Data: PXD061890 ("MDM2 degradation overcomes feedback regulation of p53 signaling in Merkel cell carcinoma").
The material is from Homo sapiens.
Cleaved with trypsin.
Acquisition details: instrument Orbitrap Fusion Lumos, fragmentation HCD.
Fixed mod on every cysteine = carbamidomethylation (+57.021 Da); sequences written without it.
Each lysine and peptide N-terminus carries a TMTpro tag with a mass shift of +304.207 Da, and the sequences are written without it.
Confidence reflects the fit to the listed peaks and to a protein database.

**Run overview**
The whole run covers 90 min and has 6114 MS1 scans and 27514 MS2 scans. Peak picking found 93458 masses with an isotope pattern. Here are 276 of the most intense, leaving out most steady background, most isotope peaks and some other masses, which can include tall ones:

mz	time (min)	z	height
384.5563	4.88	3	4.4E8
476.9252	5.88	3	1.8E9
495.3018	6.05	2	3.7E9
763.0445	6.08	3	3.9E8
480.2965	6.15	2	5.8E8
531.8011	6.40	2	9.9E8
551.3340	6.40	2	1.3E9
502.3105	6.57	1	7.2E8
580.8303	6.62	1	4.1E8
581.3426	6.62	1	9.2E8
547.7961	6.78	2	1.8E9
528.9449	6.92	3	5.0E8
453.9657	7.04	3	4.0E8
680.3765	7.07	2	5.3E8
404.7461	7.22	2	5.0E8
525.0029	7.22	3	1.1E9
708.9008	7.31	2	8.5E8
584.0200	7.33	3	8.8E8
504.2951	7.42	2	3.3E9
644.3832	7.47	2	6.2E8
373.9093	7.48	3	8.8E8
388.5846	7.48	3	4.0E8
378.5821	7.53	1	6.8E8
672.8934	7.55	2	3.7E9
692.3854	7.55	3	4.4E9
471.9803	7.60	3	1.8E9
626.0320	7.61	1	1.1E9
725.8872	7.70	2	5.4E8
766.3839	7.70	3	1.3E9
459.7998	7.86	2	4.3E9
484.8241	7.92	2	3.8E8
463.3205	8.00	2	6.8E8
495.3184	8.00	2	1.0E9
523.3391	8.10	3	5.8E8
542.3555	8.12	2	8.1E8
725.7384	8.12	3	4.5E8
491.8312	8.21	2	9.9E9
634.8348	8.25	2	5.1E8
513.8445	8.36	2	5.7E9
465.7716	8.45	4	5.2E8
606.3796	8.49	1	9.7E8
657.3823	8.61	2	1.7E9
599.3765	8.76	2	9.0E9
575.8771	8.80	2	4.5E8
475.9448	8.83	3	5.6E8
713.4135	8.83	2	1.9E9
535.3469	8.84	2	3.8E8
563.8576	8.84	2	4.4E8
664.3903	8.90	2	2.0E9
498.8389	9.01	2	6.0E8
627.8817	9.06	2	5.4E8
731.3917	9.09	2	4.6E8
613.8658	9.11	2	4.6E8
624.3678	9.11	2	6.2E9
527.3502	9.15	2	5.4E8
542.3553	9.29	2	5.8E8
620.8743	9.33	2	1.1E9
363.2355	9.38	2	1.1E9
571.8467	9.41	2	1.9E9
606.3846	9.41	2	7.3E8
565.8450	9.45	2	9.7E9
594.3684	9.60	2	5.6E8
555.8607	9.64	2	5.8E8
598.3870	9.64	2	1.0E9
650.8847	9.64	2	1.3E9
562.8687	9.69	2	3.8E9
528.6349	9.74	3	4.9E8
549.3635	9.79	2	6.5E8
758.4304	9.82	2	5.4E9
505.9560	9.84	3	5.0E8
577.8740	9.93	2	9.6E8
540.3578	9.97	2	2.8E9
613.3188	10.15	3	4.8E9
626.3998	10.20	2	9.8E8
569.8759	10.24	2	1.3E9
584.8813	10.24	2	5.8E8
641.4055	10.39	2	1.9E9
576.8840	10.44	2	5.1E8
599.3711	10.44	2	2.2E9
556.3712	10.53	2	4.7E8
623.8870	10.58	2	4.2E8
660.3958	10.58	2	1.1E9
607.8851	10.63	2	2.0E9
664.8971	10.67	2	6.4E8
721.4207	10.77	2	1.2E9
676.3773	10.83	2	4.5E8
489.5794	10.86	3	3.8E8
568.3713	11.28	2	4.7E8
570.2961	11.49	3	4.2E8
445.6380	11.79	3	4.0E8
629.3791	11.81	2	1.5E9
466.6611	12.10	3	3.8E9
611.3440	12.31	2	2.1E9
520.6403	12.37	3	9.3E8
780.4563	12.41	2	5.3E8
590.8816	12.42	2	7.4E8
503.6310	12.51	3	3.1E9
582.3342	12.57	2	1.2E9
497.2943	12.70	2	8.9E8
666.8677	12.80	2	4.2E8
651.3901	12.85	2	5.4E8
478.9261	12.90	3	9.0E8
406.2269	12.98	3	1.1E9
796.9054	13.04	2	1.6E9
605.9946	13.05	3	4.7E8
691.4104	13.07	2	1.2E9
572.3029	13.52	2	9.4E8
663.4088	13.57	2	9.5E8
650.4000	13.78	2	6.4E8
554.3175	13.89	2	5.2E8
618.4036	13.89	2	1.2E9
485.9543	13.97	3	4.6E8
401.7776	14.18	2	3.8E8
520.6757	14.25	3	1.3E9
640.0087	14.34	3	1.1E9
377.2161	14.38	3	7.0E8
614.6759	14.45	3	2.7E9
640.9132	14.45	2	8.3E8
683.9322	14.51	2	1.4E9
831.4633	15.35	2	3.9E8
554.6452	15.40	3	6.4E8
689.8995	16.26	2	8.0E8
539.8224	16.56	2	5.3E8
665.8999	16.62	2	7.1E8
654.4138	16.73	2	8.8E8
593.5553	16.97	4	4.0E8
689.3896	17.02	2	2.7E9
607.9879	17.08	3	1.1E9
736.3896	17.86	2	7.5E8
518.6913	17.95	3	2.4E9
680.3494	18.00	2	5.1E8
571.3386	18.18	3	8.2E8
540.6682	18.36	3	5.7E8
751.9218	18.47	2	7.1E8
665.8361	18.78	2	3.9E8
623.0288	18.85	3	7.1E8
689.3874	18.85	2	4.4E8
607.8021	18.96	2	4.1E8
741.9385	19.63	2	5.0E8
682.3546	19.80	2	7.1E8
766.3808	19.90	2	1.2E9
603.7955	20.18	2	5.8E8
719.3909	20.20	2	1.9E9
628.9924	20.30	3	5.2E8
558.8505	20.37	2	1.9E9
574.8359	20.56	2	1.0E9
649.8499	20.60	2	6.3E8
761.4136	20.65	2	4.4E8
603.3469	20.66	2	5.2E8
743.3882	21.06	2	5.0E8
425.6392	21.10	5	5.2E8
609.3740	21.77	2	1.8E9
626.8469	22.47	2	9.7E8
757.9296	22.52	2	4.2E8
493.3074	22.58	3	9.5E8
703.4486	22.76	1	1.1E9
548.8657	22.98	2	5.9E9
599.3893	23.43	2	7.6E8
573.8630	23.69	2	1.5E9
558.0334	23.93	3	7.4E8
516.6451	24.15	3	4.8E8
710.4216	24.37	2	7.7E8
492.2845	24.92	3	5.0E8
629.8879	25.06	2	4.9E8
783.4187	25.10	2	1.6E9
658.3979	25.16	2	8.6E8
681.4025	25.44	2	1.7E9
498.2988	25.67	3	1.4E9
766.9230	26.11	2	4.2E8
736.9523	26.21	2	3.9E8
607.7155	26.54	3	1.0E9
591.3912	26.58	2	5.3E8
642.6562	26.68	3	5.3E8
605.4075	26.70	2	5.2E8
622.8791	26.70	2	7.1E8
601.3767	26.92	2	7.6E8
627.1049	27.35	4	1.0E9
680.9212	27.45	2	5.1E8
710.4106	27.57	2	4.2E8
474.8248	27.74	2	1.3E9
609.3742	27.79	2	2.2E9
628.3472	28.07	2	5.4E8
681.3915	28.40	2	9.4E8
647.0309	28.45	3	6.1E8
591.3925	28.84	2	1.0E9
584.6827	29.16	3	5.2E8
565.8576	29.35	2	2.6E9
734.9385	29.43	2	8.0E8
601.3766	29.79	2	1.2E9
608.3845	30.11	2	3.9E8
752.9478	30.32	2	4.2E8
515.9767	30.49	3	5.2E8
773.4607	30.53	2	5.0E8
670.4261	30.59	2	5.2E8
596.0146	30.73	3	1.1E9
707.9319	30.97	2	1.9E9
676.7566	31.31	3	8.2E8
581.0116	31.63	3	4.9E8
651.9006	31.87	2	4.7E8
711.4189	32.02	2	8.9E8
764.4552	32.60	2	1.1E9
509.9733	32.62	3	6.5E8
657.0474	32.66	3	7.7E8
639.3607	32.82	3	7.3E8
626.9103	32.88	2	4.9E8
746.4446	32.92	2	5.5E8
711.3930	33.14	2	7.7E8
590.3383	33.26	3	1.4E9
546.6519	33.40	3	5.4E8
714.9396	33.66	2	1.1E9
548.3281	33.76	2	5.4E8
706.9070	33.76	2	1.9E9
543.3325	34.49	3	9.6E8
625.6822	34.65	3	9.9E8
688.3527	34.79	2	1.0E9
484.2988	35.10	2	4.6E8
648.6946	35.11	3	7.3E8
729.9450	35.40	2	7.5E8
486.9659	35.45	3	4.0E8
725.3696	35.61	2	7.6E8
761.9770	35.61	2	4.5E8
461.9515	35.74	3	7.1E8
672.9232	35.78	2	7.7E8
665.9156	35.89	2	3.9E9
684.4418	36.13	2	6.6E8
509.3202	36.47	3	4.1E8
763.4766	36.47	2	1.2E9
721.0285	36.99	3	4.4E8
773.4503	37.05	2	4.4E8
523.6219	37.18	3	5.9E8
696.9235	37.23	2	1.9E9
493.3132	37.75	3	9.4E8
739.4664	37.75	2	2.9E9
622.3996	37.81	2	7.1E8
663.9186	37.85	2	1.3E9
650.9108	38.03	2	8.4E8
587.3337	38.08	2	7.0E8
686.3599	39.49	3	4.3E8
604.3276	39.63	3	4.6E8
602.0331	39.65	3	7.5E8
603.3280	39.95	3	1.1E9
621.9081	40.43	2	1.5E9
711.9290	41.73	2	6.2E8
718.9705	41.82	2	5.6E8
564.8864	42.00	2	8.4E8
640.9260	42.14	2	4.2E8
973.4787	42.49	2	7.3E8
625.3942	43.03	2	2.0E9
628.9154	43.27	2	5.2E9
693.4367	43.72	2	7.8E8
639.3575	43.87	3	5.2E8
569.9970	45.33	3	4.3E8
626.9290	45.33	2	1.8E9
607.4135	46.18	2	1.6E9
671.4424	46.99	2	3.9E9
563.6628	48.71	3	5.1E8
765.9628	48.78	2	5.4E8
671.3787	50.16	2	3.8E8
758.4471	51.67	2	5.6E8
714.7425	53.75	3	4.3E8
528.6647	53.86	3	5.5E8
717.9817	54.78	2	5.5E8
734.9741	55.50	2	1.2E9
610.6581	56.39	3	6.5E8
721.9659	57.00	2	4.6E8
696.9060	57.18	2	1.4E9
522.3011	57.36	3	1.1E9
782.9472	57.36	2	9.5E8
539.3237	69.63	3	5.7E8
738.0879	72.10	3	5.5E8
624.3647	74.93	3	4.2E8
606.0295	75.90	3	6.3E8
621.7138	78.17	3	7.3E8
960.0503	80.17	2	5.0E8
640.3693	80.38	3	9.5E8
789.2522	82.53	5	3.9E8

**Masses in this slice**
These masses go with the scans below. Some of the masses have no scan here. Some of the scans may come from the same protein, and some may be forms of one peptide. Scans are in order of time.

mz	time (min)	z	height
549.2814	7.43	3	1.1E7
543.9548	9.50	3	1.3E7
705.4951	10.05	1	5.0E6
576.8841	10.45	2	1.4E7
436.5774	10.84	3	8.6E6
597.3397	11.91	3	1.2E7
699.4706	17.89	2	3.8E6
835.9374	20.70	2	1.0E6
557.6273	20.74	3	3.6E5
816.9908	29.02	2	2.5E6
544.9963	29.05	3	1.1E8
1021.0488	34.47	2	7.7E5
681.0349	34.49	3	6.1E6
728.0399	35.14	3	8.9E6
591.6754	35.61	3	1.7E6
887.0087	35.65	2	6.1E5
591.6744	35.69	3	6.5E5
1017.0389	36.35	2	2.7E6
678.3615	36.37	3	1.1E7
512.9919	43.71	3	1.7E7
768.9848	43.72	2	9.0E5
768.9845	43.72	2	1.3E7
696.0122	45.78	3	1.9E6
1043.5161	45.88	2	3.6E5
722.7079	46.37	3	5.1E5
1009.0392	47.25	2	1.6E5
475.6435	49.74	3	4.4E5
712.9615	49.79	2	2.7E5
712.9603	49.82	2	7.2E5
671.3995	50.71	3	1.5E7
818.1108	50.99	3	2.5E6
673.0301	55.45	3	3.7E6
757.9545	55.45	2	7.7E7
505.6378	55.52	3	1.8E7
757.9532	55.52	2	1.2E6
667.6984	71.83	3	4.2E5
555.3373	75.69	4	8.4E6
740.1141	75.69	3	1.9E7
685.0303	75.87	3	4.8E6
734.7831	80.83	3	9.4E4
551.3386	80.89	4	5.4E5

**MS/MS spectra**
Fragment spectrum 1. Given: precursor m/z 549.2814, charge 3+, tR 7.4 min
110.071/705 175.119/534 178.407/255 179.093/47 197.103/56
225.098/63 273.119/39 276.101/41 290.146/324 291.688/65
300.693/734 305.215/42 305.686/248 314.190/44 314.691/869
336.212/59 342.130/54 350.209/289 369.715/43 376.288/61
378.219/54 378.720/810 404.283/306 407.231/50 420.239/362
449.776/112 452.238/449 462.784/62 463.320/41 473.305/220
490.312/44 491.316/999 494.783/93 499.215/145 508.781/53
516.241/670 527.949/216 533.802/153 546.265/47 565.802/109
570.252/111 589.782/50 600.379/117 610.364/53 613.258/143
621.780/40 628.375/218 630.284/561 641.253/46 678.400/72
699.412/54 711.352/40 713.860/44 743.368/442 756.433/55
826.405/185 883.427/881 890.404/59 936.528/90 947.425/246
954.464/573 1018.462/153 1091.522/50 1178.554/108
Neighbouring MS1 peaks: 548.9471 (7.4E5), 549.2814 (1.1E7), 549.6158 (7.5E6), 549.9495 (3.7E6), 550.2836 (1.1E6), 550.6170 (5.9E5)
Likeliest peptide: VSHAGM(ox)INPEDR
Confidence: very high, 99%
Marked peaks: 175.119 [y1+]; 290.146 [y2+]; 516.241 [y4+]; 630.284 [y5+]; 743.368 [y6+]; 890.404 [y7+]; 947.425 [y8+]; 1018.462 [y9+]; 621.780 [y11++]; 404.283 [b1+]; 491.316 [b2+]; 628.375 [b3+]; 314.691 [b3++]; 699.412 [b4+]; 350.209 [b4++]; 756.433 [b5+]; 378.720 [b5++]; 452.238 [b6++]; 508.781 [b7++]; 565.802 [b8++]; 273.119 [y2-NH3+]; 499.215 [y4-NH3+]; 613.258 [y5-NH3+]; 826.405 [y7-CH4SO+]; 883.427 [y8-CH4SO+]; 954.464 [y9-CH4SO+]; 1091.522 [y10-CH4SO+]; 1178.554 [y11-CH4SO+]; 589.782 [y11-CH4SO++]; 473.305 [b2-H2O+]; 610.364 [b3-H2O+]; 305.686 [b3-H2O++]; 369.715 [b5-H2O++]; 376.288 [a1+]; 463.320 [a2+]; 600.379 [a3+]; 527.949 [precursor-CH4SO+++]; 197.103 [int. SH-CO]; 225.098 [int. SH]; 276.101 [int. AGM(ox)]; 342.130 [int. PED]; 110.071 [imm(H)]; 305.215 [tag ion]

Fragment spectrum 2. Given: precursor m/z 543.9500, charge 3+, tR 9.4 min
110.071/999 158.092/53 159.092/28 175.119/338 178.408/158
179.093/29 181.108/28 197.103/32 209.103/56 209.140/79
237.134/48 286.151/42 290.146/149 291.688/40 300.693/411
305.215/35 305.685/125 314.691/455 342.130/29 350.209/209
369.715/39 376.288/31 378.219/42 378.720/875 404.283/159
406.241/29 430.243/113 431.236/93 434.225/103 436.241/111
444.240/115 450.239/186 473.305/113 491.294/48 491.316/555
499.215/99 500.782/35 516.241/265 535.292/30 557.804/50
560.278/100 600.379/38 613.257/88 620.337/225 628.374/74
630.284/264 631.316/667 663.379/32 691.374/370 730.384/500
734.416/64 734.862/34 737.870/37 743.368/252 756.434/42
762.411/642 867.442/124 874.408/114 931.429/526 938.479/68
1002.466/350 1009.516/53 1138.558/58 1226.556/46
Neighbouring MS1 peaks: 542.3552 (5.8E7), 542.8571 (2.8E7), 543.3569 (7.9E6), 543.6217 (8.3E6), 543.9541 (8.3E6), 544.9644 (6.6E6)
Against scan 1, the neutral mass is about 15.99 Da lighter. Recurring here: scan 1's b4++, b5+, b5++, y1+, y2+, y4+, y5+ and y6+. Shifted by that mass, divided by the ion's charge: scan 1's b6++ to 444.240, b7++ to 500.782, b8++ to 557.804, y7+ to 874.408, y8+ to 931.429.
Likeliest peptide: VSHAGMINPEDR
Confidence: very high, 99%
Marked peaks: 175.119 [y1+]; 290.146 [y2+]; 516.241 [y4+]; 630.284 [y5+]; 743.368 [y6+]; 874.408 [y7+]; 931.429 [y8+]; 1002.466 [y9+]; 1226.556 [y11+]; 404.283 [b1+]; 491.316 [b2+]; 628.374 [b3+]; 314.691 [b3++]; 350.209 [b4++]; 756.434 [b5+]; 378.720 [b5++]; 444.240 [b6++]; 500.782 [b7++]; 557.804 [b8++]; 158.092 [y1-NH3+]; 499.215 [y4-NH3+]; 613.257 [y5-NH3+]; 473.305 [b2-H2O+]; 305.685 [b3-H2O++]; 369.715 [b5-H2O++]; 376.288 [a1+]; 600.379 [a3+]; 181.108 [int. HA-CO]; 209.103 [int. HA]; 342.130 [int. PED]; 110.071 [imm(H)]; 305.215 [tag ion]

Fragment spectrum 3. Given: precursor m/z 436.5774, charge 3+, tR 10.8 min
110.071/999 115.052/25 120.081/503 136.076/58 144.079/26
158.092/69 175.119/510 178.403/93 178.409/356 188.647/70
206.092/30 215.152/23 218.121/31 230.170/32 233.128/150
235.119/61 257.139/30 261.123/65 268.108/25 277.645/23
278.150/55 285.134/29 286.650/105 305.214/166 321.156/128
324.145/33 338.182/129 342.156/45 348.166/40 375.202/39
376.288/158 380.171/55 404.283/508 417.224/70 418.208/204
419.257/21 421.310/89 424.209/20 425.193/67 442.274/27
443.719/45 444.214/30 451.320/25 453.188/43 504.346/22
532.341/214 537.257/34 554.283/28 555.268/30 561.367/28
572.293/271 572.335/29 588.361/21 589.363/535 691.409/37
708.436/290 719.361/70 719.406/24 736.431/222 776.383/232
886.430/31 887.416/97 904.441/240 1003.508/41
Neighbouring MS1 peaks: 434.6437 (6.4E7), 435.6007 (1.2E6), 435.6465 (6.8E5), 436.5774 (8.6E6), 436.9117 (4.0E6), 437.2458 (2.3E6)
Likeliest peptide: VQGFHPYR
Confidence: very high, 99%
Marked peaks: 175.119 [y1+]; 338.182 [y2+]; 218.121 [y3++]; 572.293 [y4+]; 286.650 [y4++]; 719.361 [y5+]; 776.383 [y6+]; 904.441 [y7+]; 404.283 [b1+]; 532.341 [b2+]; 589.363 [b3+]; 736.431 [b4+]; 158.092 [y1-NH3+]; 321.156 [y2-NH3+]; 417.224 [y3-H2O+]; 418.208 [y3-NH3+]; 554.283 [y4-H2O+]; 555.268 [y4-NH3+]; 887.416 [y7-NH3+]; 444.214 [y7-NH3++]; 572.335 [b3-NH3+]; 719.406 [b4-NH3+]; 376.288 [a1+]; 504.346 [a2+]; 561.367 [a3+]; 708.436 [a4+]; 233.128 [int. PY-CO]; 235.119 [int. HP]; 257.139 [int. FH-CO]; 261.123 [int. PY]; 285.134 [int. FH]; 342.156 [int. GFH]; 110.071 [imm(H)]; 120.081 [imm(F)]; 136.076 [imm(Y)]; 305.214 [tag ion]

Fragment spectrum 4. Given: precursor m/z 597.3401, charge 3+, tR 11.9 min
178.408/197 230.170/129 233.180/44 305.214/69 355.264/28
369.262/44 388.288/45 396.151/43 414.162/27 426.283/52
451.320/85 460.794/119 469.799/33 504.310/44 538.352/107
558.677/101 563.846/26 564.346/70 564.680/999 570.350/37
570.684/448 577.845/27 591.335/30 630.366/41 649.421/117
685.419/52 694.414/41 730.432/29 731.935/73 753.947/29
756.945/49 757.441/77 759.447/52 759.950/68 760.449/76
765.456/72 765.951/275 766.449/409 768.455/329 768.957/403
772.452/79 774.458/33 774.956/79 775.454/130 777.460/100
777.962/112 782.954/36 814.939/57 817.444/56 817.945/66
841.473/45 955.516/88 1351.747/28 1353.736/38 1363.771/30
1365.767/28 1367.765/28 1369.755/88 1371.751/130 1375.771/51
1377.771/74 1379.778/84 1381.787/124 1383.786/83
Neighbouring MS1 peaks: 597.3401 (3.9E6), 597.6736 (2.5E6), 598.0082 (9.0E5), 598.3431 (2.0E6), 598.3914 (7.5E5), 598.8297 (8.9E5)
Likeliest peptide: no peptide assigned

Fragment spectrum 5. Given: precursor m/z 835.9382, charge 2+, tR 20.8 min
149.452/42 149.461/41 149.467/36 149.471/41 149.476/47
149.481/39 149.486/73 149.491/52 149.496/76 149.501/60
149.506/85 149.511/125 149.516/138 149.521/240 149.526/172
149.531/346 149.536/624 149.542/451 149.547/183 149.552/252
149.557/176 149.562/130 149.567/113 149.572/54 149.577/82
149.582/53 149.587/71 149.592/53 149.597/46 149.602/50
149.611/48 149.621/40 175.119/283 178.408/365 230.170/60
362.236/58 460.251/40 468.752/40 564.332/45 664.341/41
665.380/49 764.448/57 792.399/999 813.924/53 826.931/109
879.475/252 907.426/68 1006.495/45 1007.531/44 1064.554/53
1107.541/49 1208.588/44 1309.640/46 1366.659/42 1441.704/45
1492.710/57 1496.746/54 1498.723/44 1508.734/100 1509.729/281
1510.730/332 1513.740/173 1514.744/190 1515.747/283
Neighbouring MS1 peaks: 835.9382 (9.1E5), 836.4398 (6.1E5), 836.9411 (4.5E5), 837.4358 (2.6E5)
Likeliest peptide: GTTTVDGAGFGIDR
Confidence: very high, 99%
Marked peaks: 175.119 [y1+]; 460.251 [y4+]; 664.341 [y6+]; 792.399 [y8+]; 907.426 [y9+]; 1006.495 [y10+]; 1107.541 [y11+]; 1208.588 [y12+]; 1309.640 [y13+]; 362.236 [b1+]; 564.332 [b3+]; 665.380 [b4+]; 764.448 [b5+]; 879.475 [b6+]; 1007.531 [b8+]; 1064.554 [b9+]; 1496.746 [b13+]; 826.931 [precursor-H2O++]

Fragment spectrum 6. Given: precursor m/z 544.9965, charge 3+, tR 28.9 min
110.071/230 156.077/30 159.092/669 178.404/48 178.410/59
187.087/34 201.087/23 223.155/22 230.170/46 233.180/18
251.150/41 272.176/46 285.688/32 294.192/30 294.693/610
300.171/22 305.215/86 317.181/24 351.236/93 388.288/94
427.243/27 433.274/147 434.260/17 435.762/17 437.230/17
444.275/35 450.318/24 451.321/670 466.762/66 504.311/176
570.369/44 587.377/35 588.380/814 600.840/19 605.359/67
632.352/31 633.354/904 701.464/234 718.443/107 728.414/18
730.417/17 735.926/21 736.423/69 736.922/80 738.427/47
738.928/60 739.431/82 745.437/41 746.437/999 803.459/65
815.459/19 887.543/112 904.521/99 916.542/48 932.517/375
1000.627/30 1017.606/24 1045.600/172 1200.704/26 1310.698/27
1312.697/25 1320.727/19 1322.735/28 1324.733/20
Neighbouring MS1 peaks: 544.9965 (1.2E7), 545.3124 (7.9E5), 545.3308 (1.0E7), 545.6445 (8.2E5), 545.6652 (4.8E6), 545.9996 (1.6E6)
Likeliest peptide: QAEIWLHK
Confidence: very high, 99%
Marked peaks: 451.321 [y1+]; 588.380 [y2+]; 294.693 [y2++]; 701.464 [y3+]; 351.236 [y3++]; 887.543 [y4+]; 444.275 [y4++]; 1000.627 [y5+]; 1200.704 [y7+]; 433.274 [b1+]; 504.311 [b2+]; 633.354 [b3+]; 746.437 [b4+]; 932.517 [b5+]; 1045.600 [b6+]; 570.369 [y2-H2O+]; 435.762 [y4-NH3++]; 605.359 [a3+]; 718.443 [a4+]; 904.521 [a5+]; 1017.606 [a6+]; 201.087 [int. AE]; 223.155 [int. LH-CO]; 251.150 [int. LH]; 272.176 [int. IW-CO]; 300.171 [int. IW]; 437.230 [int. WLH]; 110.071 [imm(H)]; 159.092 [imm(W)]; 305.215 [tag ion]

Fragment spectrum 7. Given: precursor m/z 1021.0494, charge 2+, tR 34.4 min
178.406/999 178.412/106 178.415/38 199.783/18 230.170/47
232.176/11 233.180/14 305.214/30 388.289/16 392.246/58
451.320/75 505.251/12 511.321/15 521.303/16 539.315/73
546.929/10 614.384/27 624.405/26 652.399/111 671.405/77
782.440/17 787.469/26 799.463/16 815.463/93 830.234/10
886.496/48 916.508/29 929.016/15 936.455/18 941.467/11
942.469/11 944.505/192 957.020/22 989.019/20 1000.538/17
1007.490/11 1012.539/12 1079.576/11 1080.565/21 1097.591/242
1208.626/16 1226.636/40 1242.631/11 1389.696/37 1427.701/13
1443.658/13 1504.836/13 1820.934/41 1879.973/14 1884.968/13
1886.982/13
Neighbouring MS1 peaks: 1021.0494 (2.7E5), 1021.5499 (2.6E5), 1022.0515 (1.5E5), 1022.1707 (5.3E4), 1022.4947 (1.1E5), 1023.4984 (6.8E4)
Likeliest peptide: SFLYEPNSQGYK
Confidence: very high, 99%
Marked peaks: 451.320 [y1+]; 614.384 [y2+]; 671.405 [y3+]; 799.463 [y4+]; 886.496 [y5+]; 1000.538 [y6+]; 1097.591 [y7+]; 1226.636 [y8+]; 1389.696 [y9+]; 392.246 [b1+]; 539.315 [b2+]; 652.399 [b3+]; 815.463 [b4+]; 944.505 [b5+]; 1242.631 [b8+]; 1427.701 [b10+]; 782.440 [y4-NH3+]; 1079.576 [y7-H2O+]; 1080.565 [y7-NH3+]; 1208.626 [y8-H2O+]; 521.303 [b2-H2O+]; 511.321 [a2+]; 624.405 [a3+]; 787.469 [a4+]; 916.508 [a5+]; 1012.539 [precursor-NH3++]; 305.214 [tag ion]

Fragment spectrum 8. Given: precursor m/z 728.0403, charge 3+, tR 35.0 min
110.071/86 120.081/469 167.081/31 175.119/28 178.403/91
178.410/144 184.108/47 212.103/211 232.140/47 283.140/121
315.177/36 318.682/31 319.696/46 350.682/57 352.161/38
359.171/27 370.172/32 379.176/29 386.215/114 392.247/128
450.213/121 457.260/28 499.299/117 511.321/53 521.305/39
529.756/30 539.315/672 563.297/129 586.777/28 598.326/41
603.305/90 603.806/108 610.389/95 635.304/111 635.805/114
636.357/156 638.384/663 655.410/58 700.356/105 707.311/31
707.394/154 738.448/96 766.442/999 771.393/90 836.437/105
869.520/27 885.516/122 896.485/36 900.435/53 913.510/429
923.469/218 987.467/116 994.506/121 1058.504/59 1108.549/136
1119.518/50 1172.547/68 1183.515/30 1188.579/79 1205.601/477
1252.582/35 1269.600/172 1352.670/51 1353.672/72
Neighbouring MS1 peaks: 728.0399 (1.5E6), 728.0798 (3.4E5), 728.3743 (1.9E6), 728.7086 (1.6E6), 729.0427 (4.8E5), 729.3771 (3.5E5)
Likeliest peptide: SFVQFPNASEAHLAM(ox)GR
Confidence: very high, 99%
Marked peaks: 175.119 [y1+]; 232.140 [y2+]; 379.176 [y3+]; 450.213 [y4+]; 563.297 [y5+]; 700.356 [y6+]; 350.682 [y6++]; 771.393 [y7+]; 900.435 [y8+]; 987.467 [y9+]; 1058.504 [y10+]; 529.756 [y10++]; 1172.547 [y11+]; 586.777 [y11++]; 1269.600 [y12+]; 635.304 [y12++]; 392.247 [b1+]; 539.315 [b2+]; 638.384 [b3+]; 766.442 [b4+]; 913.510 [b5+]; 315.177 [y3-CH4SO+]; 386.215 [y4-CH4SO+]; 499.299 [y5-CH4SO+]; 636.357 [y6-CH4SO+]; 318.682 [y6-CH4SO++]; 707.394 [y7-CH4SO+]; 836.437 [y8-CH4SO+]; 923.469 [y9-CH4SO+]; 994.506 [y10-CH4SO+]; 1108.549 [y11-CH4SO+]; 1205.601 [y12-CH4SO+]; 1252.582 [y12-NH3+]; 603.305 [y12-CH4SO++]; 1352.670 [y13-CH4SO+]; 521.305 [b2-H2O+]; 896.485 [b5-NH3+]; 511.321 [a2+]; 610.389 [a3+]; 738.448 [a4+]; 885.516 [a5+]; 184.108 [int. PN-CO]; 212.103 [int. PN]; 283.140 [int. PNA]; 359.171 [int. FPN]; 370.172 [int. PNAS]; 110.071 [imm(H)]; 120.081 [imm(F)]; 603.806 [y12-CH4SO++ M+1]; 635.805 [y12++ M+1]; 1353.672 [y13-CH4SO+ M+1]

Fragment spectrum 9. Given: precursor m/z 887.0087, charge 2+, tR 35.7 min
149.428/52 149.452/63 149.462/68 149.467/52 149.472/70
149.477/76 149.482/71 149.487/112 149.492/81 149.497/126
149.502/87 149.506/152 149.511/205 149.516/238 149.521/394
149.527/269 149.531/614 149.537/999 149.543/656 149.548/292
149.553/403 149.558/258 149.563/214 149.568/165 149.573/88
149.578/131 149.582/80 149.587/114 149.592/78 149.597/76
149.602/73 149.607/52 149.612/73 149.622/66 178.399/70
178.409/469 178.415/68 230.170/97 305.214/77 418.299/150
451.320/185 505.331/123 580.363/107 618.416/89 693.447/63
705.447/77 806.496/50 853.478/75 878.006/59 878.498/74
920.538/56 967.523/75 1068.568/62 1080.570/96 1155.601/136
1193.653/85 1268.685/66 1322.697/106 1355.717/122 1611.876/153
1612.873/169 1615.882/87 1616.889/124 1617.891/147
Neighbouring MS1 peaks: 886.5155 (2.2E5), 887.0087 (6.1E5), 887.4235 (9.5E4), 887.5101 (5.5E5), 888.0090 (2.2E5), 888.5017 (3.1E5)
Likeliest peptide: LSLSTNCIEK
Confidence: very high, 99%
Marked peaks: 451.320 [y1+]; 580.363 [y2+]; 693.447 [y3+]; 853.478 [y4+]; 967.523 [y5+]; 1068.568 [y6+]; 1155.601 [y7+]; 1268.685 [y8+]; 1355.717 [y9+]; 418.299 [b1+]; 505.331 [b2+]; 618.416 [b3+]; 705.447 [b4+]; 806.496 [b5+]; 920.538 [b6+]; 1080.570 [b7+]; 1193.653 [b8+]; 1322.697 [b9+]; 878.006 [precursor-H2O++]; 878.498 [precursor-NH3++]; 305.214 [tag ion]

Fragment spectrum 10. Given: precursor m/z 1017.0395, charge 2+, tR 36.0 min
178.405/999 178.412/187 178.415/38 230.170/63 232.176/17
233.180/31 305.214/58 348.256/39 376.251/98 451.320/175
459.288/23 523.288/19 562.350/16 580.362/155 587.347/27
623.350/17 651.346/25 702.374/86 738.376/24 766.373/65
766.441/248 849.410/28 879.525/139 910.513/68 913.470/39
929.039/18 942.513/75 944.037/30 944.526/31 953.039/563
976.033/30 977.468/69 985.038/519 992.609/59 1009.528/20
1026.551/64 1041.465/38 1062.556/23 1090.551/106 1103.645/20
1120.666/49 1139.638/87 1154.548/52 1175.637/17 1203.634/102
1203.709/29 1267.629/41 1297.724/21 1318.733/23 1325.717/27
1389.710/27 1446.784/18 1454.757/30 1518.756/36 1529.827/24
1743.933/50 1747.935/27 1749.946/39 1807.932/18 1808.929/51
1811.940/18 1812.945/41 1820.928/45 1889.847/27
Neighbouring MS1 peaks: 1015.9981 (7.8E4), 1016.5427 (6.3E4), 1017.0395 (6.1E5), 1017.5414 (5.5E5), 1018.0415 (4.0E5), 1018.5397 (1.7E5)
Likeliest peptide: AM(ox)QDM(ox)QLLWEK
Confidence: very high, 99%
Marked peaks: 451.320 [y1+]; 580.362 [y2+]; 766.441 [y3+]; 879.525 [y4+]; 992.609 [y5+]; 1120.666 [y6+]; 376.251 [b1+]; 523.288 [b2+]; 651.346 [b3+]; 766.373 [b4+]; 1041.465 [b6+]; 1154.548 [b7+]; 1267.629 [b8+]; 562.350 [y2-H2O+]; 1103.645 [y6-NH3+]; 1203.709 [y7-CH4SO+]; 1318.733 [y8-CH4SO+]; 1446.784 [y9-CH4SO+]; 459.288 [b2-CH4SO+]; 587.347 [b3-CH4SO+]; 702.374 [b4-CH4SO+]; 849.410 [b5-CH4SO+]; 977.468 [b6-CH4SO+]; 1090.551 [b7-CH4SO+]; 1203.634 [b8-CH4SO+]; 1389.710 [b9-CH4SO+]; 1518.756 [b10-CH4SO+]; 348.256 [a1+]; 623.350 [a3+]; 738.376 [a4+]; 985.038 [precursor-CH4SO++]; 305.214 [tag ion]

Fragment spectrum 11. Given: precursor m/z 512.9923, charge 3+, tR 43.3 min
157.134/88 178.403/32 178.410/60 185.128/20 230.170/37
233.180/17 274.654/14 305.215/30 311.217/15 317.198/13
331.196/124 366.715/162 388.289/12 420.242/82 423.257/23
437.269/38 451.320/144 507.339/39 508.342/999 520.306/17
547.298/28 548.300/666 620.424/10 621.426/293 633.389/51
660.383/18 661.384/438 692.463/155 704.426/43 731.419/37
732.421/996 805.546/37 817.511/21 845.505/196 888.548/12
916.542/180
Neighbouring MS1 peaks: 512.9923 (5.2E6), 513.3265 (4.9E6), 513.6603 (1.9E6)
Likeliest peptide: DQLALAIGK
Confidence: very high, 99%
Marked peaks: 451.320 [y1+]; 508.342 [y2+]; 621.426 [y3+]; 311.217 [y3++]; 692.463 [y4+]; 805.546 [y5+]; 420.242 [b1+]; 548.300 [b2+]; 661.384 [b3+]; 732.421 [b4+]; 845.505 [b5+]; 916.542 [b6+]; 520.306 [a2+]; 633.389 [a3+]; 704.426 [a4+]; 817.511 [a5+]; 888.548 [a6+]; 157.134 [int. LA-CO]; 185.128 [int. LA]; 305.215 [tag ion]

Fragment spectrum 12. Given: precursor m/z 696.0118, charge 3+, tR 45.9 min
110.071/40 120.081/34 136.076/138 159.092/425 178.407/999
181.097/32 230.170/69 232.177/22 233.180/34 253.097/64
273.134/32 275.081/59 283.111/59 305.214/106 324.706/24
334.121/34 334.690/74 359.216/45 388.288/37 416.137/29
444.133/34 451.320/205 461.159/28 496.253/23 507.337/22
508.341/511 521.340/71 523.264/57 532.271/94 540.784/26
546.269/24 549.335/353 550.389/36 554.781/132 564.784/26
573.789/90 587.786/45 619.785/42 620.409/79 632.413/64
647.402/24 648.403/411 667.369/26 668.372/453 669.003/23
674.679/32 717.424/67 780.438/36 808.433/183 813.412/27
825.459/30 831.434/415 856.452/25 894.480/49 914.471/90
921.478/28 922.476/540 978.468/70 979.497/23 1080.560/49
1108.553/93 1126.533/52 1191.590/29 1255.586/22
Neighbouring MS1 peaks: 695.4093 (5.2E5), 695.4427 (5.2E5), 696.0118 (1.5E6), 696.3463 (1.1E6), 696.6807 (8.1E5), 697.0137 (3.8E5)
Likeliest peptide: PFVCNWM(ox)YCGK
Confidence: very high, 99%
Marked peaks: 451.320 [y1+]; 508.341 [y2+]; 668.372 [y3+]; 334.690 [y3++]; 831.434 [y4+]; 978.468 [y5+]; 549.335 [b2+]; 648.403 [b3+]; 808.433 [b4+]; 922.476 [b5+]; 1108.553 [b6+]; 1255.586 [b7+]; 914.471 [y5-CH4SO+]; 1191.590 [b7-CH4SO+]; 521.340 [a2+]; 620.409 [a3+]; 780.438 [a4+]; 894.480 [a5+]; 1080.560 [a6+]; 674.679 [precursor-CH4SO+++]; 275.081 [int. CN]; 334.121 [int. WM(ox)]; 461.159 [int. CNW]; 120.081 [imm(F)]; 136.076 [imm(Y)]; 159.092 [imm(W)]; 305.214 [tag ion]

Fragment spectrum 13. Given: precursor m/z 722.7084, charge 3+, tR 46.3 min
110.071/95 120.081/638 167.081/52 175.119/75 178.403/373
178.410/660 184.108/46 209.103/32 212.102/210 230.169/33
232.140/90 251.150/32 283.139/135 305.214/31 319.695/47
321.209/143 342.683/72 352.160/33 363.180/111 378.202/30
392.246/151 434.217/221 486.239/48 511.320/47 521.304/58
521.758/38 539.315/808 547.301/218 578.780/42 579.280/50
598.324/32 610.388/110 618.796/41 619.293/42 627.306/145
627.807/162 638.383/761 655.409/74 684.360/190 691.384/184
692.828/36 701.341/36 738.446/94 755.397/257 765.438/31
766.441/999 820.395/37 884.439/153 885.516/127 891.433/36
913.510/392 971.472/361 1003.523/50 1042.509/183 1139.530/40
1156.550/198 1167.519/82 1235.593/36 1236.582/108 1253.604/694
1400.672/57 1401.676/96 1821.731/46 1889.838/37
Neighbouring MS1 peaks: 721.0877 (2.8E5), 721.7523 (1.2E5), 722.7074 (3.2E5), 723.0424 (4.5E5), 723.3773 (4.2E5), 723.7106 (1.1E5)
Compared with scan 8, this peptide measures about 16.00 Da lighter. The peaks in common include scan 8's b1+, b2+, b3+, b4+, b5+, y1+ and y2+. Moved by the same mass, divided by the ion's charge: scan 8's y3+ to 363.180, y4+ to 434.217, y5+ to 547.301, y6+ to 684.360, y6++ to 342.683.
Likeliest peptide: SFVQFPNASEAHLAMGR
Confidence: very high, 99%
Marked peaks: 175.119 [y1+]; 232.140 [y2+]; 363.180 [y3+]; 434.217 [y4+]; 547.301 [y5+]; 684.360 [y6+]; 342.683 [y6++]; 755.397 [y7+]; 378.202 [y7++]; 884.439 [y8+]; 971.472 [y9+]; 486.239 [y9++]; 1042.509 [y10+]; 521.758 [y10++]; 1156.550 [y11+]; 578.780 [y11++]; 1253.604 [y12+]; 627.306 [y12++]; 1400.672 [y13+]; 392.246 [b1+]; 539.315 [b2+]; 638.383 [b3+]; 766.441 [b4+]; 913.510 [b5+]; 1139.530 [y11-NH3+]; 1235.593 [y12-H2O+]; 1236.582 [y12-NH3+]; 618.796 [y12-NH3++]; 521.304 [b2-H2O+]; 511.320 [a2+]; 610.388 [a3+]; 738.446 [a4+]; 885.516 [a5+]; 184.108 [int. PN-CO]; 209.103 [int. AH]; 212.102 [int. PN]; 251.150 [int. HL]; 283.139 [int. PNA]; 110.071 [imm(H)]; 120.081 [imm(F)]; 305.214 [tag ion]; 579.280 [y11++ M+1]; 619.293 [y12-NH3++ M+1]; 627.807 [y12++ M+1]; 1401.676 [y13+ M+1]

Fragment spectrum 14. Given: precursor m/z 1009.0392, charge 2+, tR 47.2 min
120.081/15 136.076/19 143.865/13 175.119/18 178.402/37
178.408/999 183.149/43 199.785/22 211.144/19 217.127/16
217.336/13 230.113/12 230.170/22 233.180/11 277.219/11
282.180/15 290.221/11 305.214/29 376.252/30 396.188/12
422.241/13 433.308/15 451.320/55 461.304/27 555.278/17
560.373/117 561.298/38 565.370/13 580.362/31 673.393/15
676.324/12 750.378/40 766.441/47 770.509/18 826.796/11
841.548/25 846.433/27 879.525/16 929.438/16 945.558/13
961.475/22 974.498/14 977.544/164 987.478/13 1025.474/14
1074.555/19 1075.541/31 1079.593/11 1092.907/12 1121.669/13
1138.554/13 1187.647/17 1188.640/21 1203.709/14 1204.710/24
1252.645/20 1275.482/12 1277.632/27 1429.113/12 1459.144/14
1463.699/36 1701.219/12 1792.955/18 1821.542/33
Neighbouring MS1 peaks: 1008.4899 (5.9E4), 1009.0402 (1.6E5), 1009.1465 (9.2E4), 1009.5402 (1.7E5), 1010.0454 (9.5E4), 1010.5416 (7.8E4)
Against scan 10, this peptide measures about 16.00 Da lighter. Shared peaks include that scan's b1+, y1+, y2+, y3+ and y4+. Shifted by that mass: scan 10's b4+ to 750.378, b6+ to 1025.474, b7+ to 1138.554.
Likeliest peptide: AMQDM(ox)QLLWEK
Confidence: high, 90%
Marked peaks: 451.320 [y1+]; 580.362 [y2+]; 766.441 [y3+]; 879.525 [y4+]; 376.252 [b1+]; 750.378 [b4+]; 1025.474 [b6+]; 1138.554 [b7+]; 433.308 [y1-H2O+]; 1203.709 [y7-CH4SO+]; 961.475 [b6-CH4SO+]; 1074.555 [b7-CH4SO+]; 1187.647 [b8-CH4SO+]; 305.214 [tag ion]

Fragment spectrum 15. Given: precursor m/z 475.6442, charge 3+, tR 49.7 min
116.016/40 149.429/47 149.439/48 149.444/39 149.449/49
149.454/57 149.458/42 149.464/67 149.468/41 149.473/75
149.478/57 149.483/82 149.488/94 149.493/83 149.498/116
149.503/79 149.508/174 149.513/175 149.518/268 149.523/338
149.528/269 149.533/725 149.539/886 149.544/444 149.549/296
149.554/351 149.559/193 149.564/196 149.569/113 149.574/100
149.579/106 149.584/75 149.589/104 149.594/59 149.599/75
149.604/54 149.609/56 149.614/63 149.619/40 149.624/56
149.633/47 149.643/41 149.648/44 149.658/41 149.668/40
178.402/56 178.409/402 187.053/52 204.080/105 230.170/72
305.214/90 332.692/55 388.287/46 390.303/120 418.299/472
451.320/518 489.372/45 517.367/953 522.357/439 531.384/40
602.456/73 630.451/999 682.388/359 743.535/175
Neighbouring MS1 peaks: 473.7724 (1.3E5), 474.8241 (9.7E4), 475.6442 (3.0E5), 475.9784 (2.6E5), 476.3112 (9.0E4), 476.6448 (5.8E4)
Likeliest peptide: IVLICAK
Confidence: very high, 99%
Marked peaks: 451.320 [y1+]; 522.357 [y2+]; 682.388 [y3+]; 418.299 [b1+]; 517.367 [b2+]; 630.451 [b3+]; 743.535 [b4+]; 390.303 [a1+]; 489.372 [a2+]; 602.456 [a3+]; 305.214 [tag ion]

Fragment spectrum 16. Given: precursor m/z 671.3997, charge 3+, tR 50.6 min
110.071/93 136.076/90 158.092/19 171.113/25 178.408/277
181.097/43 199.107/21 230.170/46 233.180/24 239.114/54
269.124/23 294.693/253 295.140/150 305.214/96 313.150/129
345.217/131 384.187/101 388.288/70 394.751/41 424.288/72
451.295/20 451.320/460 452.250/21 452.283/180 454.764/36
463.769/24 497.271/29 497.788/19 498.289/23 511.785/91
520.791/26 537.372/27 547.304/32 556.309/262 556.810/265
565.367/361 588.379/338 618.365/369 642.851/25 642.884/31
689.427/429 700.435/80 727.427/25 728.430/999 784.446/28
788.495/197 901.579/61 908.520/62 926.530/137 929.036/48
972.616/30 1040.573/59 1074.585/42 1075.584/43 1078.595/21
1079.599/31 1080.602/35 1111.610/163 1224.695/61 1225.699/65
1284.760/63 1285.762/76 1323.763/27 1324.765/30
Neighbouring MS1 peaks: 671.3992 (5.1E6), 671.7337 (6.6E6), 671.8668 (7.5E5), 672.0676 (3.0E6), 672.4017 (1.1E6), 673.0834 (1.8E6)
Likeliest peptide: FLYPTNALVTHK
Confidence: very high, 99%
Marked peaks: 451.320 [y1+]; 588.379 [y2+]; 294.693 [y2++]; 689.427 [y3+]; 345.217 [y3++]; 788.495 [y4+]; 394.751 [y4++]; 901.579 [y5+]; 451.295 [y5++]; 972.616 [y6+]; 1284.760 [y9+]; 642.884 [y9++]; 452.283 [b1+]; 565.367 [b2+]; 728.430 [b3+]; 926.530 [b5+]; 1040.573 [b6+]; 1111.610 [b7+]; 1224.695 [b8+]; 1323.763 [b9+]; 908.520 [b5-H2O+]; 424.288 [a1+]; 537.372 [a2+]; 700.435 [a3+]; 171.113 [int. PT-CO]; 181.097 [int. PT-H2O]; 199.107 [int. PT]; 239.114 [int. TH]; 295.140 [int. PTN-H2O]; 313.150 [int. PTN]; 384.187 [int. PTNA]; 497.271 [int. PTNAL]; 110.071 [imm(H)]; 136.076 [imm(Y)]; 305.214 [tag ion]; 1225.699 [b8+ M+1]; 1285.762 [y9+ M+1]; 1324.765 [b9+ M+1]

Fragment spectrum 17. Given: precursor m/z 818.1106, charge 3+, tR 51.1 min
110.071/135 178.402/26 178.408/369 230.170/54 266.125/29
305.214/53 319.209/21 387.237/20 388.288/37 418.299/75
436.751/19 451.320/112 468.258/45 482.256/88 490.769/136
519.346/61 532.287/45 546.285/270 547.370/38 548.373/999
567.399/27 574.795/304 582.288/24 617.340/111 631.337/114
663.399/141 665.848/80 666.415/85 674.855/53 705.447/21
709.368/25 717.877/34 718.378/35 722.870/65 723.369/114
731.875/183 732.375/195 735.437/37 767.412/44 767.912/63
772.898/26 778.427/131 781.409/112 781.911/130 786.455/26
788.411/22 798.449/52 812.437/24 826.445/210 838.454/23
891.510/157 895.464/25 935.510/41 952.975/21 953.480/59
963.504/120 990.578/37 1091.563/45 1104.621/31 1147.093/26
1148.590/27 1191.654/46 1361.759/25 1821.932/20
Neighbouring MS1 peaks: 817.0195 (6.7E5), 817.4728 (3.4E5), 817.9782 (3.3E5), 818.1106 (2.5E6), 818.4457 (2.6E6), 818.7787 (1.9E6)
Likeliest peptide: LTFCHQGLSNVLDDPK
Confidence: very high, 99%
Marked peaks: 451.320 [y1+]; 548.373 [y2+]; 663.399 [y3+]; 778.427 [y4+]; 891.510 [y5+]; 990.578 [y6+]; 1104.621 [y7+]; 1191.654 [y8+]; 1361.759 [y10+]; 418.299 [b1+]; 519.346 [b2+]; 666.415 [b3+]; 826.445 [b4+]; 963.504 [b5+]; 482.256 [b5++]; 1091.563 [b6+]; 546.285 [b6++]; 1148.590 [b7+]; 574.795 [b7++]; 631.337 [b8++]; 674.855 [b9++]; 731.875 [b10++]; 781.409 [b11++]; 895.464 [b13++]; 952.975 [b14++]; 665.848 [b9-H2O++]; 722.870 [b10-H2O++]; 772.898 [b11-NH3++]; 798.449 [a4+]; 935.510 [a5+]; 812.437 [precursor-NH3+++]; 266.125 [int. HQ]; 110.071 [imm(H)]; 305.214 [tag ion]; 723.369 [b10-H2O++ M+1]; 732.375 [b10++ M+1]; 781.911 [b11++ M+1]

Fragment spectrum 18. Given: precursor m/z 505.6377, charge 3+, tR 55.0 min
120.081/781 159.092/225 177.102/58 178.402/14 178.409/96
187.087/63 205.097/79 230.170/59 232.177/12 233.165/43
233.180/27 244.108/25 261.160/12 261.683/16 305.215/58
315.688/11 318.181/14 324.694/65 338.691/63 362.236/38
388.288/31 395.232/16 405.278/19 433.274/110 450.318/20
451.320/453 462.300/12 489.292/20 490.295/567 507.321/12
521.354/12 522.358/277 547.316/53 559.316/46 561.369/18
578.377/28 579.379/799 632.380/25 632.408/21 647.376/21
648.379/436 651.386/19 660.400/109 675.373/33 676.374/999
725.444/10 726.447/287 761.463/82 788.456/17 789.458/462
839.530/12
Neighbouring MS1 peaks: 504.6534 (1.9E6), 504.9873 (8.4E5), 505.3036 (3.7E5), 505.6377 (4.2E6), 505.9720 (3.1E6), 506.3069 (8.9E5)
Likeliest peptide: GAGWLFGAK
Confidence: very high, 99%
Marked peaks: 451.320 [y1+]; 522.358 [y2+]; 261.683 [y2++]; 579.379 [y3+]; 726.447 [y4+]; 839.530 [y5+]; 362.236 [b1+]; 433.274 [b2+]; 490.295 [b3+]; 676.374 [b4+]; 789.458 [b5+]; 561.369 [y3-H2O+]; 405.278 [a2+]; 462.300 [a3+]; 648.379 [a4+]; 761.463 [a5+]; 177.102 [int. FG-CO]; 205.097 [int. FG]; 233.165 [int. LF-CO]; 244.108 [int. GW]; 261.160 [int. LF]; 318.181 [int. LFG]; 120.081 [imm(F)]; 159.092 [imm(W)]; 305.215 [tag ion]

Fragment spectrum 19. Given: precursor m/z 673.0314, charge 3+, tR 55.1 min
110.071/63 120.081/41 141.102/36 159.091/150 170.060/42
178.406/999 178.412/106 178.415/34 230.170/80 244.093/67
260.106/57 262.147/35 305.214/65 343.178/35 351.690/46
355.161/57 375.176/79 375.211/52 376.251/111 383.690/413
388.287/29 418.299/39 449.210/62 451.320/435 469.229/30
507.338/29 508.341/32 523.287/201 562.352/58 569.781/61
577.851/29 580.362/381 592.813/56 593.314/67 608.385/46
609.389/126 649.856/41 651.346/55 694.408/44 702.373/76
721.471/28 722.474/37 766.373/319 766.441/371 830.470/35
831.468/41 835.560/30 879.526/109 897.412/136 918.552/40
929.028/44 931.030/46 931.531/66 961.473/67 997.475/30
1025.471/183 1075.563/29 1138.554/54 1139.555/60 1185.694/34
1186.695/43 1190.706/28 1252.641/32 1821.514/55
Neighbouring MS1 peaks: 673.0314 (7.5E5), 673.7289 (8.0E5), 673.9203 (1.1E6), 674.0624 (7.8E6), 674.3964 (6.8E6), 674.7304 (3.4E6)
Same neutral mass as scan 14, in a different charge state, but 8 min later. A modification may sit on another residue here, which would move the fragments between the two sites. Shared peaks include scan 14's b1+, b6+, b7+, y1+, y2+, y3+ and y4+.
Likeliest peptide: AM(ox)QDMQLLWEK
Confidence: very high, 99%
Marked peaks: 451.320 [y1+]; 580.362 [y2+]; 766.441 [y3+]; 879.526 [y4+]; 376.251 [b1+]; 523.287 [b2+]; 651.346 [b3+]; 766.373 [b4+]; 897.412 [b5+]; 1025.471 [b6+]; 1138.554 [b7+]; 562.352 [y2-H2O+]; 375.211 [y3-NH3++]; 702.373 [b4-CH4SO+]; 961.473 [b6-CH4SO+]; 997.475 [a6+]; 244.093 [int. QD]; 260.106 [int. MQ]; 159.091 [imm(W)]; 305.214 [tag ion]; 1139.555 [b7+ M+1]

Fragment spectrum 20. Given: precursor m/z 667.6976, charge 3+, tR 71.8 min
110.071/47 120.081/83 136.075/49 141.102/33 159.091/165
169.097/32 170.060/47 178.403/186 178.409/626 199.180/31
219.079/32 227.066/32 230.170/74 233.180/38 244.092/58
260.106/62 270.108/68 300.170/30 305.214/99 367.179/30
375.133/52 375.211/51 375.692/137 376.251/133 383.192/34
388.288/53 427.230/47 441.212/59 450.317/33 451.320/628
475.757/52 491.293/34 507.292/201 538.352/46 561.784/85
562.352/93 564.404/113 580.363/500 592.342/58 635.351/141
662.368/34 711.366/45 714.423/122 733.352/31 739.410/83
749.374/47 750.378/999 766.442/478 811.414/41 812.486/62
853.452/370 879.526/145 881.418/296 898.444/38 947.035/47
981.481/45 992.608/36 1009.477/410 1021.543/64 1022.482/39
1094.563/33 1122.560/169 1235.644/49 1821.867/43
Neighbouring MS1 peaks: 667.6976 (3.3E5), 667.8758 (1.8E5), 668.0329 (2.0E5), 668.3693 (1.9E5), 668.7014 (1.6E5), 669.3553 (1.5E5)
Compared with scan 14, the neutral mass is about 15.99 Da lighter. Recurring here: scan 14's b1+, b4+, y1+, y2+, y3+ and y4+. Shifted by that mass: that scan's b6+ to 1009.477, b7+ to 1122.560.
Likeliest peptide: AMQDMQLLWEK
Confidence: very high, 99%
Marked peaks: 451.320 [y1+]; 580.363 [y2+]; 766.442 [y3+]; 879.526 [y4+]; 992.608 [y5+]; 376.251 [b1+]; 507.292 [b2+]; 635.351 [b3+]; 750.378 [b4+]; 881.418 [b5+]; 1009.477 [b6+]; 1122.560 [b7+]; 1235.644 [b8+]; 562.352 [y2-H2O+]; 375.211 [y3-NH3++]; 733.352 [b4-NH3+]; 981.481 [a6+]; 1094.563 [a7+]; 244.092 [int. QD]; 260.106 [int. MQ]; 300.170 [int. LW]; 375.133 [int. MQD]; 159.091 [imm(W)]; 305.214 [tag ion]

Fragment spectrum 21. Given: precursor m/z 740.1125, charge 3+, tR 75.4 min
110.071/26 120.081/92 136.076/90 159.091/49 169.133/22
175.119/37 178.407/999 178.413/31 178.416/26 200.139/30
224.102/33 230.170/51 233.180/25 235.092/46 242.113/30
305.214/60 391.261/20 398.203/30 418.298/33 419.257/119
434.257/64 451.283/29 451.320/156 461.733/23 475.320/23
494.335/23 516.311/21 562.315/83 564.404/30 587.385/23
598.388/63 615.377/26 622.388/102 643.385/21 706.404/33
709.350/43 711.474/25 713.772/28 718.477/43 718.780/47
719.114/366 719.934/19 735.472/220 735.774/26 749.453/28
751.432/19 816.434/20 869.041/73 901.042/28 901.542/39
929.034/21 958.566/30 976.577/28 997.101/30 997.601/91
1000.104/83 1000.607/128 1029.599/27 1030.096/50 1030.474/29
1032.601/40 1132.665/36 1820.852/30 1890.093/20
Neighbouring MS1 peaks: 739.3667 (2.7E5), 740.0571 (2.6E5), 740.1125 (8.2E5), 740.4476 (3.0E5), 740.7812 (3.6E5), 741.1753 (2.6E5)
Likeliest peptide: NPVM(ox)ILNELRPGLK
Confidence: high, 90%
Marked peaks: 451.320 [y1+]; 564.404 [y2+]; 718.477 [y4+]; 494.335 [y6++]; 419.257 [b1+]; 516.311 [b2+]; 615.377 [b3+]; 391.261 [a1+]; 587.385 [a3+]; 718.780 [precursor-CH4SO+++]; 305.214 [tag ion]

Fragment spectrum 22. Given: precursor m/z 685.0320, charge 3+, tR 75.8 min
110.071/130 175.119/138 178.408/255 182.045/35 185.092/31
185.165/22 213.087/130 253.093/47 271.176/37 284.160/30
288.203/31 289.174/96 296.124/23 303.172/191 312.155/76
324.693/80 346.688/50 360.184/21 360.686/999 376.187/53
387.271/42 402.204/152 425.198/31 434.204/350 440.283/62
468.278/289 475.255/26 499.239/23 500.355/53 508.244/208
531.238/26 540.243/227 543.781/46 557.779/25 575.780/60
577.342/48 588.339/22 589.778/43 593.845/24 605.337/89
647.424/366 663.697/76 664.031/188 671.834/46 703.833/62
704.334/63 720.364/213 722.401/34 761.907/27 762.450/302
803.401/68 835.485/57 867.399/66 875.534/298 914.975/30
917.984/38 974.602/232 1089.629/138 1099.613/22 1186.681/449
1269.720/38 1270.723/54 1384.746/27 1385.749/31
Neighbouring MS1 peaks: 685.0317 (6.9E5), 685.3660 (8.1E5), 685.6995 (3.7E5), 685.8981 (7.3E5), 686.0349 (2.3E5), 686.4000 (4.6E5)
Likeliest peptide: YHDM(ox)PDVIDFLVLR
Confidence: very high, 99%
Marked peaks: 175.119 [y1+]; 288.203 [y2+]; 387.271 [y3+]; 500.355 [y4+]; 647.424 [y5+]; 762.450 [y6+]; 875.534 [y7+]; 974.602 [y8+]; 1089.629 [y9+]; 1186.681 [y10+]; 593.845 [y10++]; 468.278 [b1+]; 605.337 [b2+]; 303.172 [b2++]; 720.364 [b3+]; 360.686 [b3++]; 867.399 [b4+]; 434.204 [b4++]; 540.243 [b6++]; 589.778 [b7++]; 703.833 [b9++]; 271.176 [y2-NH3+]; 1269.720 [y11-CH4SO+]; 1384.746 [y12-CH4SO+]; 803.401 [b4-CH4SO+]; 425.198 [b4-H2O++]; 531.238 [b6-H2O++]; 440.283 [a1+]; 577.342 [a2+]; 663.697 [precursor-CH4SO+++]; 185.092 [int. PD-CO]; 213.087 [int. PD]; 253.093 [int. HD]; 312.155 [int. PDV]; 376.187 [int. IDF]; 475.255 [int. VIDF]; 110.071 [imm(H)]; 704.334 [b9++ M+1]; 1270.723 [y11-CH4SO+ M+1]; 1385.749 [y12-CH4SO+ M+1]

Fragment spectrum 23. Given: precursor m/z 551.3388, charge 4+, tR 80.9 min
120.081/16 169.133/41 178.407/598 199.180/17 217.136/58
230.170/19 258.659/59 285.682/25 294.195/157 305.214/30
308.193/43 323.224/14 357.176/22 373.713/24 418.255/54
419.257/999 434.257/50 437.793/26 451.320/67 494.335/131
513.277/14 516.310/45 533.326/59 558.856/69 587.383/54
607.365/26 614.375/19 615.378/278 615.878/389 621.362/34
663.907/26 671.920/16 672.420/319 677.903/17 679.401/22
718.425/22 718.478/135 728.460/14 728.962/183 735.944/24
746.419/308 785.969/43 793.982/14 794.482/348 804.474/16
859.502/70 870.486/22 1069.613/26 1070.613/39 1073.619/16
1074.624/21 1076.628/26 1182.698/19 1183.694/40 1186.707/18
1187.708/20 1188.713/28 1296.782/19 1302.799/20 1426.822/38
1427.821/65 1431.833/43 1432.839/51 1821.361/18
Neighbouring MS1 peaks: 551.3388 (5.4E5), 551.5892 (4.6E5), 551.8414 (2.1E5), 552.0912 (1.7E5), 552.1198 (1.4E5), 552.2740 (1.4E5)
Relative to scan 21, the neutral mass is about 15.99 Da lighter. Shared peaks include scan 21's b1+, b2+, b3+, y1+, y4+ and y6++.
Likeliest peptide: NPVMILNELRPGLK
Confidence: very high, 99%
Marked peaks: 451.320 [y1+]; 718.478 [y4+]; 437.793 [y5++]; 494.335 [y6++]; 558.856 [y7++]; 615.878 [y8++]; 672.420 [y9++]; 728.962 [y10++]; 794.482 [y11++]; 419.257 [b1+]; 516.310 [b2+]; 615.378 [b3+]; 746.419 [b4+]; 859.502 [b5+]; 607.365 [y8-NH3++]; 663.907 [y9-NH3++]; 785.969 [y11-NH3++]; 587.383 [a3+]; 718.425 [a4+]; 357.176 [int. LNE]; 513.277 [int. NELR]; 305.214 [tag ion]

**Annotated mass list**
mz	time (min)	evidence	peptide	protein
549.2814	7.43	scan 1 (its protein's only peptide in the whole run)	VSHAGM(ox)INPEDR	JAG2 (rests on one peptide)
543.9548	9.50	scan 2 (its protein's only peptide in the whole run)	VSHAGMINPEDR	JAG2 (rests on one peptide)
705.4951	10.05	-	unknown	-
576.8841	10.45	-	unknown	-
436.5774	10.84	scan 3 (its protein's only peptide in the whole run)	VQGFHPYR	DAZAP1 (rests on one peptide)
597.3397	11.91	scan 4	unknown	-
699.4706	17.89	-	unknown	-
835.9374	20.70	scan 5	GTTTVDGAGFGIDR	SUGP1
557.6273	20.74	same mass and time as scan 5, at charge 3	GTTTVDGAGFGIDR	SUGP1
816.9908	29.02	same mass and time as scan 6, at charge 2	QAEIWLHK	TSFM
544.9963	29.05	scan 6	QAEIWLHK	TSFM
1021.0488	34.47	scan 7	SFLYEPNSQGYK	SUGP1
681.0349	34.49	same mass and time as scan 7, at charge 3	SFLYEPNSQGYK	SUGP1
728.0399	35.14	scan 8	SFVQFPNASEAHLAM(ox)GR	ADARB1
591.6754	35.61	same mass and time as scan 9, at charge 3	LSLSTNCIEK	DNAL1
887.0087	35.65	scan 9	LSLSTNCIEK	DNAL1
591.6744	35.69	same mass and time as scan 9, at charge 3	LSLSTNCIEK	DNAL1
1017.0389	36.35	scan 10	AM(ox)QDM(ox)QLLWEK	SUGP1
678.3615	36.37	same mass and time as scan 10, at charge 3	AM(ox)QDM(ox)QLLWEK	SUGP1
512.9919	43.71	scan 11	DQLALAIGK	TSFM
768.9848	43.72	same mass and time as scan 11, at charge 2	DQLALAIGK	TSFM
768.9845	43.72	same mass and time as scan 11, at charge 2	DQLALAIGK	TSFM
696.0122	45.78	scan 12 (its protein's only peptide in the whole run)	PFVCNWM(ox)YCGK	SP3 (rests on one peptide)
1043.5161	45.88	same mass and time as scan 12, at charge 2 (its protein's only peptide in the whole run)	PFVCNWM(ox)YCGK	SP3 (rests on one peptide)
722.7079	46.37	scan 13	SFVQFPNASEAHLAMGR	ADARB1
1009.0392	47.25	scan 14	AMQDM(ox)QLLWEK	SUGP1
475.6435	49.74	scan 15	IVLICAK	CABLES2
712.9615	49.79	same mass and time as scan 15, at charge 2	IVLICAK	CABLES2
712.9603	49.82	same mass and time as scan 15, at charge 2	IVLICAK	CABLES2
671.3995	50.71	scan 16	FLYPTNALVTHK	CABLES2
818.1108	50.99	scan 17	LTFCHQGLSNVLDDPK	DPP9
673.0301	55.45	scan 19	AM(ox)QDMQLLWEK	SUGP1
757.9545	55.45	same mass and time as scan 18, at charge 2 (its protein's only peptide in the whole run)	GAGWLFGAK	PPP6C (rests on one peptide)
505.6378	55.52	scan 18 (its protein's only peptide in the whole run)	GAGWLFGAK	PPP6C (rests on one peptide)
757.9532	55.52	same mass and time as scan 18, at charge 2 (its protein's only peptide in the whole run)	GAGWLFGAK	PPP6C (rests on one peptide)
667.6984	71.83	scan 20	AMQDMQLLWEK	SUGP1
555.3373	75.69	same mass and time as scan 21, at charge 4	NPVM(ox)ILNELRPGLK	ADARB1
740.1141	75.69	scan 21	NPVM(ox)ILNELRPGLK	ADARB1
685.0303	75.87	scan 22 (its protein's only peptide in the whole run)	YHDM(ox)PDVIDFLVLR	PHIP (or a close relative) (rests on one peptide)
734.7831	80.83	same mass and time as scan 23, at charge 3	NPVMILNELRPGLK	ADARB1
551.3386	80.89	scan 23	NPVMILNELRPGLK	ADARB1

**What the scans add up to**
- Scans 5, 7, 10, 14, 19 and 20: 3 peptides of SURP and G-patch domain-containing protein 1 (SUGP1, Q8IWZ8). These scans cover residues 296-307, 464-474 and 595-608 of its 645 residues.
- Scans 6 and 11: 2 peptides of Elongation factor Ts, mitochondrial (TSFM, P43897). These scans cover residues 77-84 and 184-192 of its 325 residues.
- Scans 8, 13, 21 and 23: 2 peptides of Double-stranded RNA-specific editase 1 (ADARB1, P78563). These scans cover residues 141-157 and 235-248 of its 741 residues.
- Scans 15 and 16: 2 peptides of CDK5 and ABL1 enzyme substrate 2 (CABLES2, Q9BTV7). These scans cover residues 177-183 and 245-256 of its 478 residues.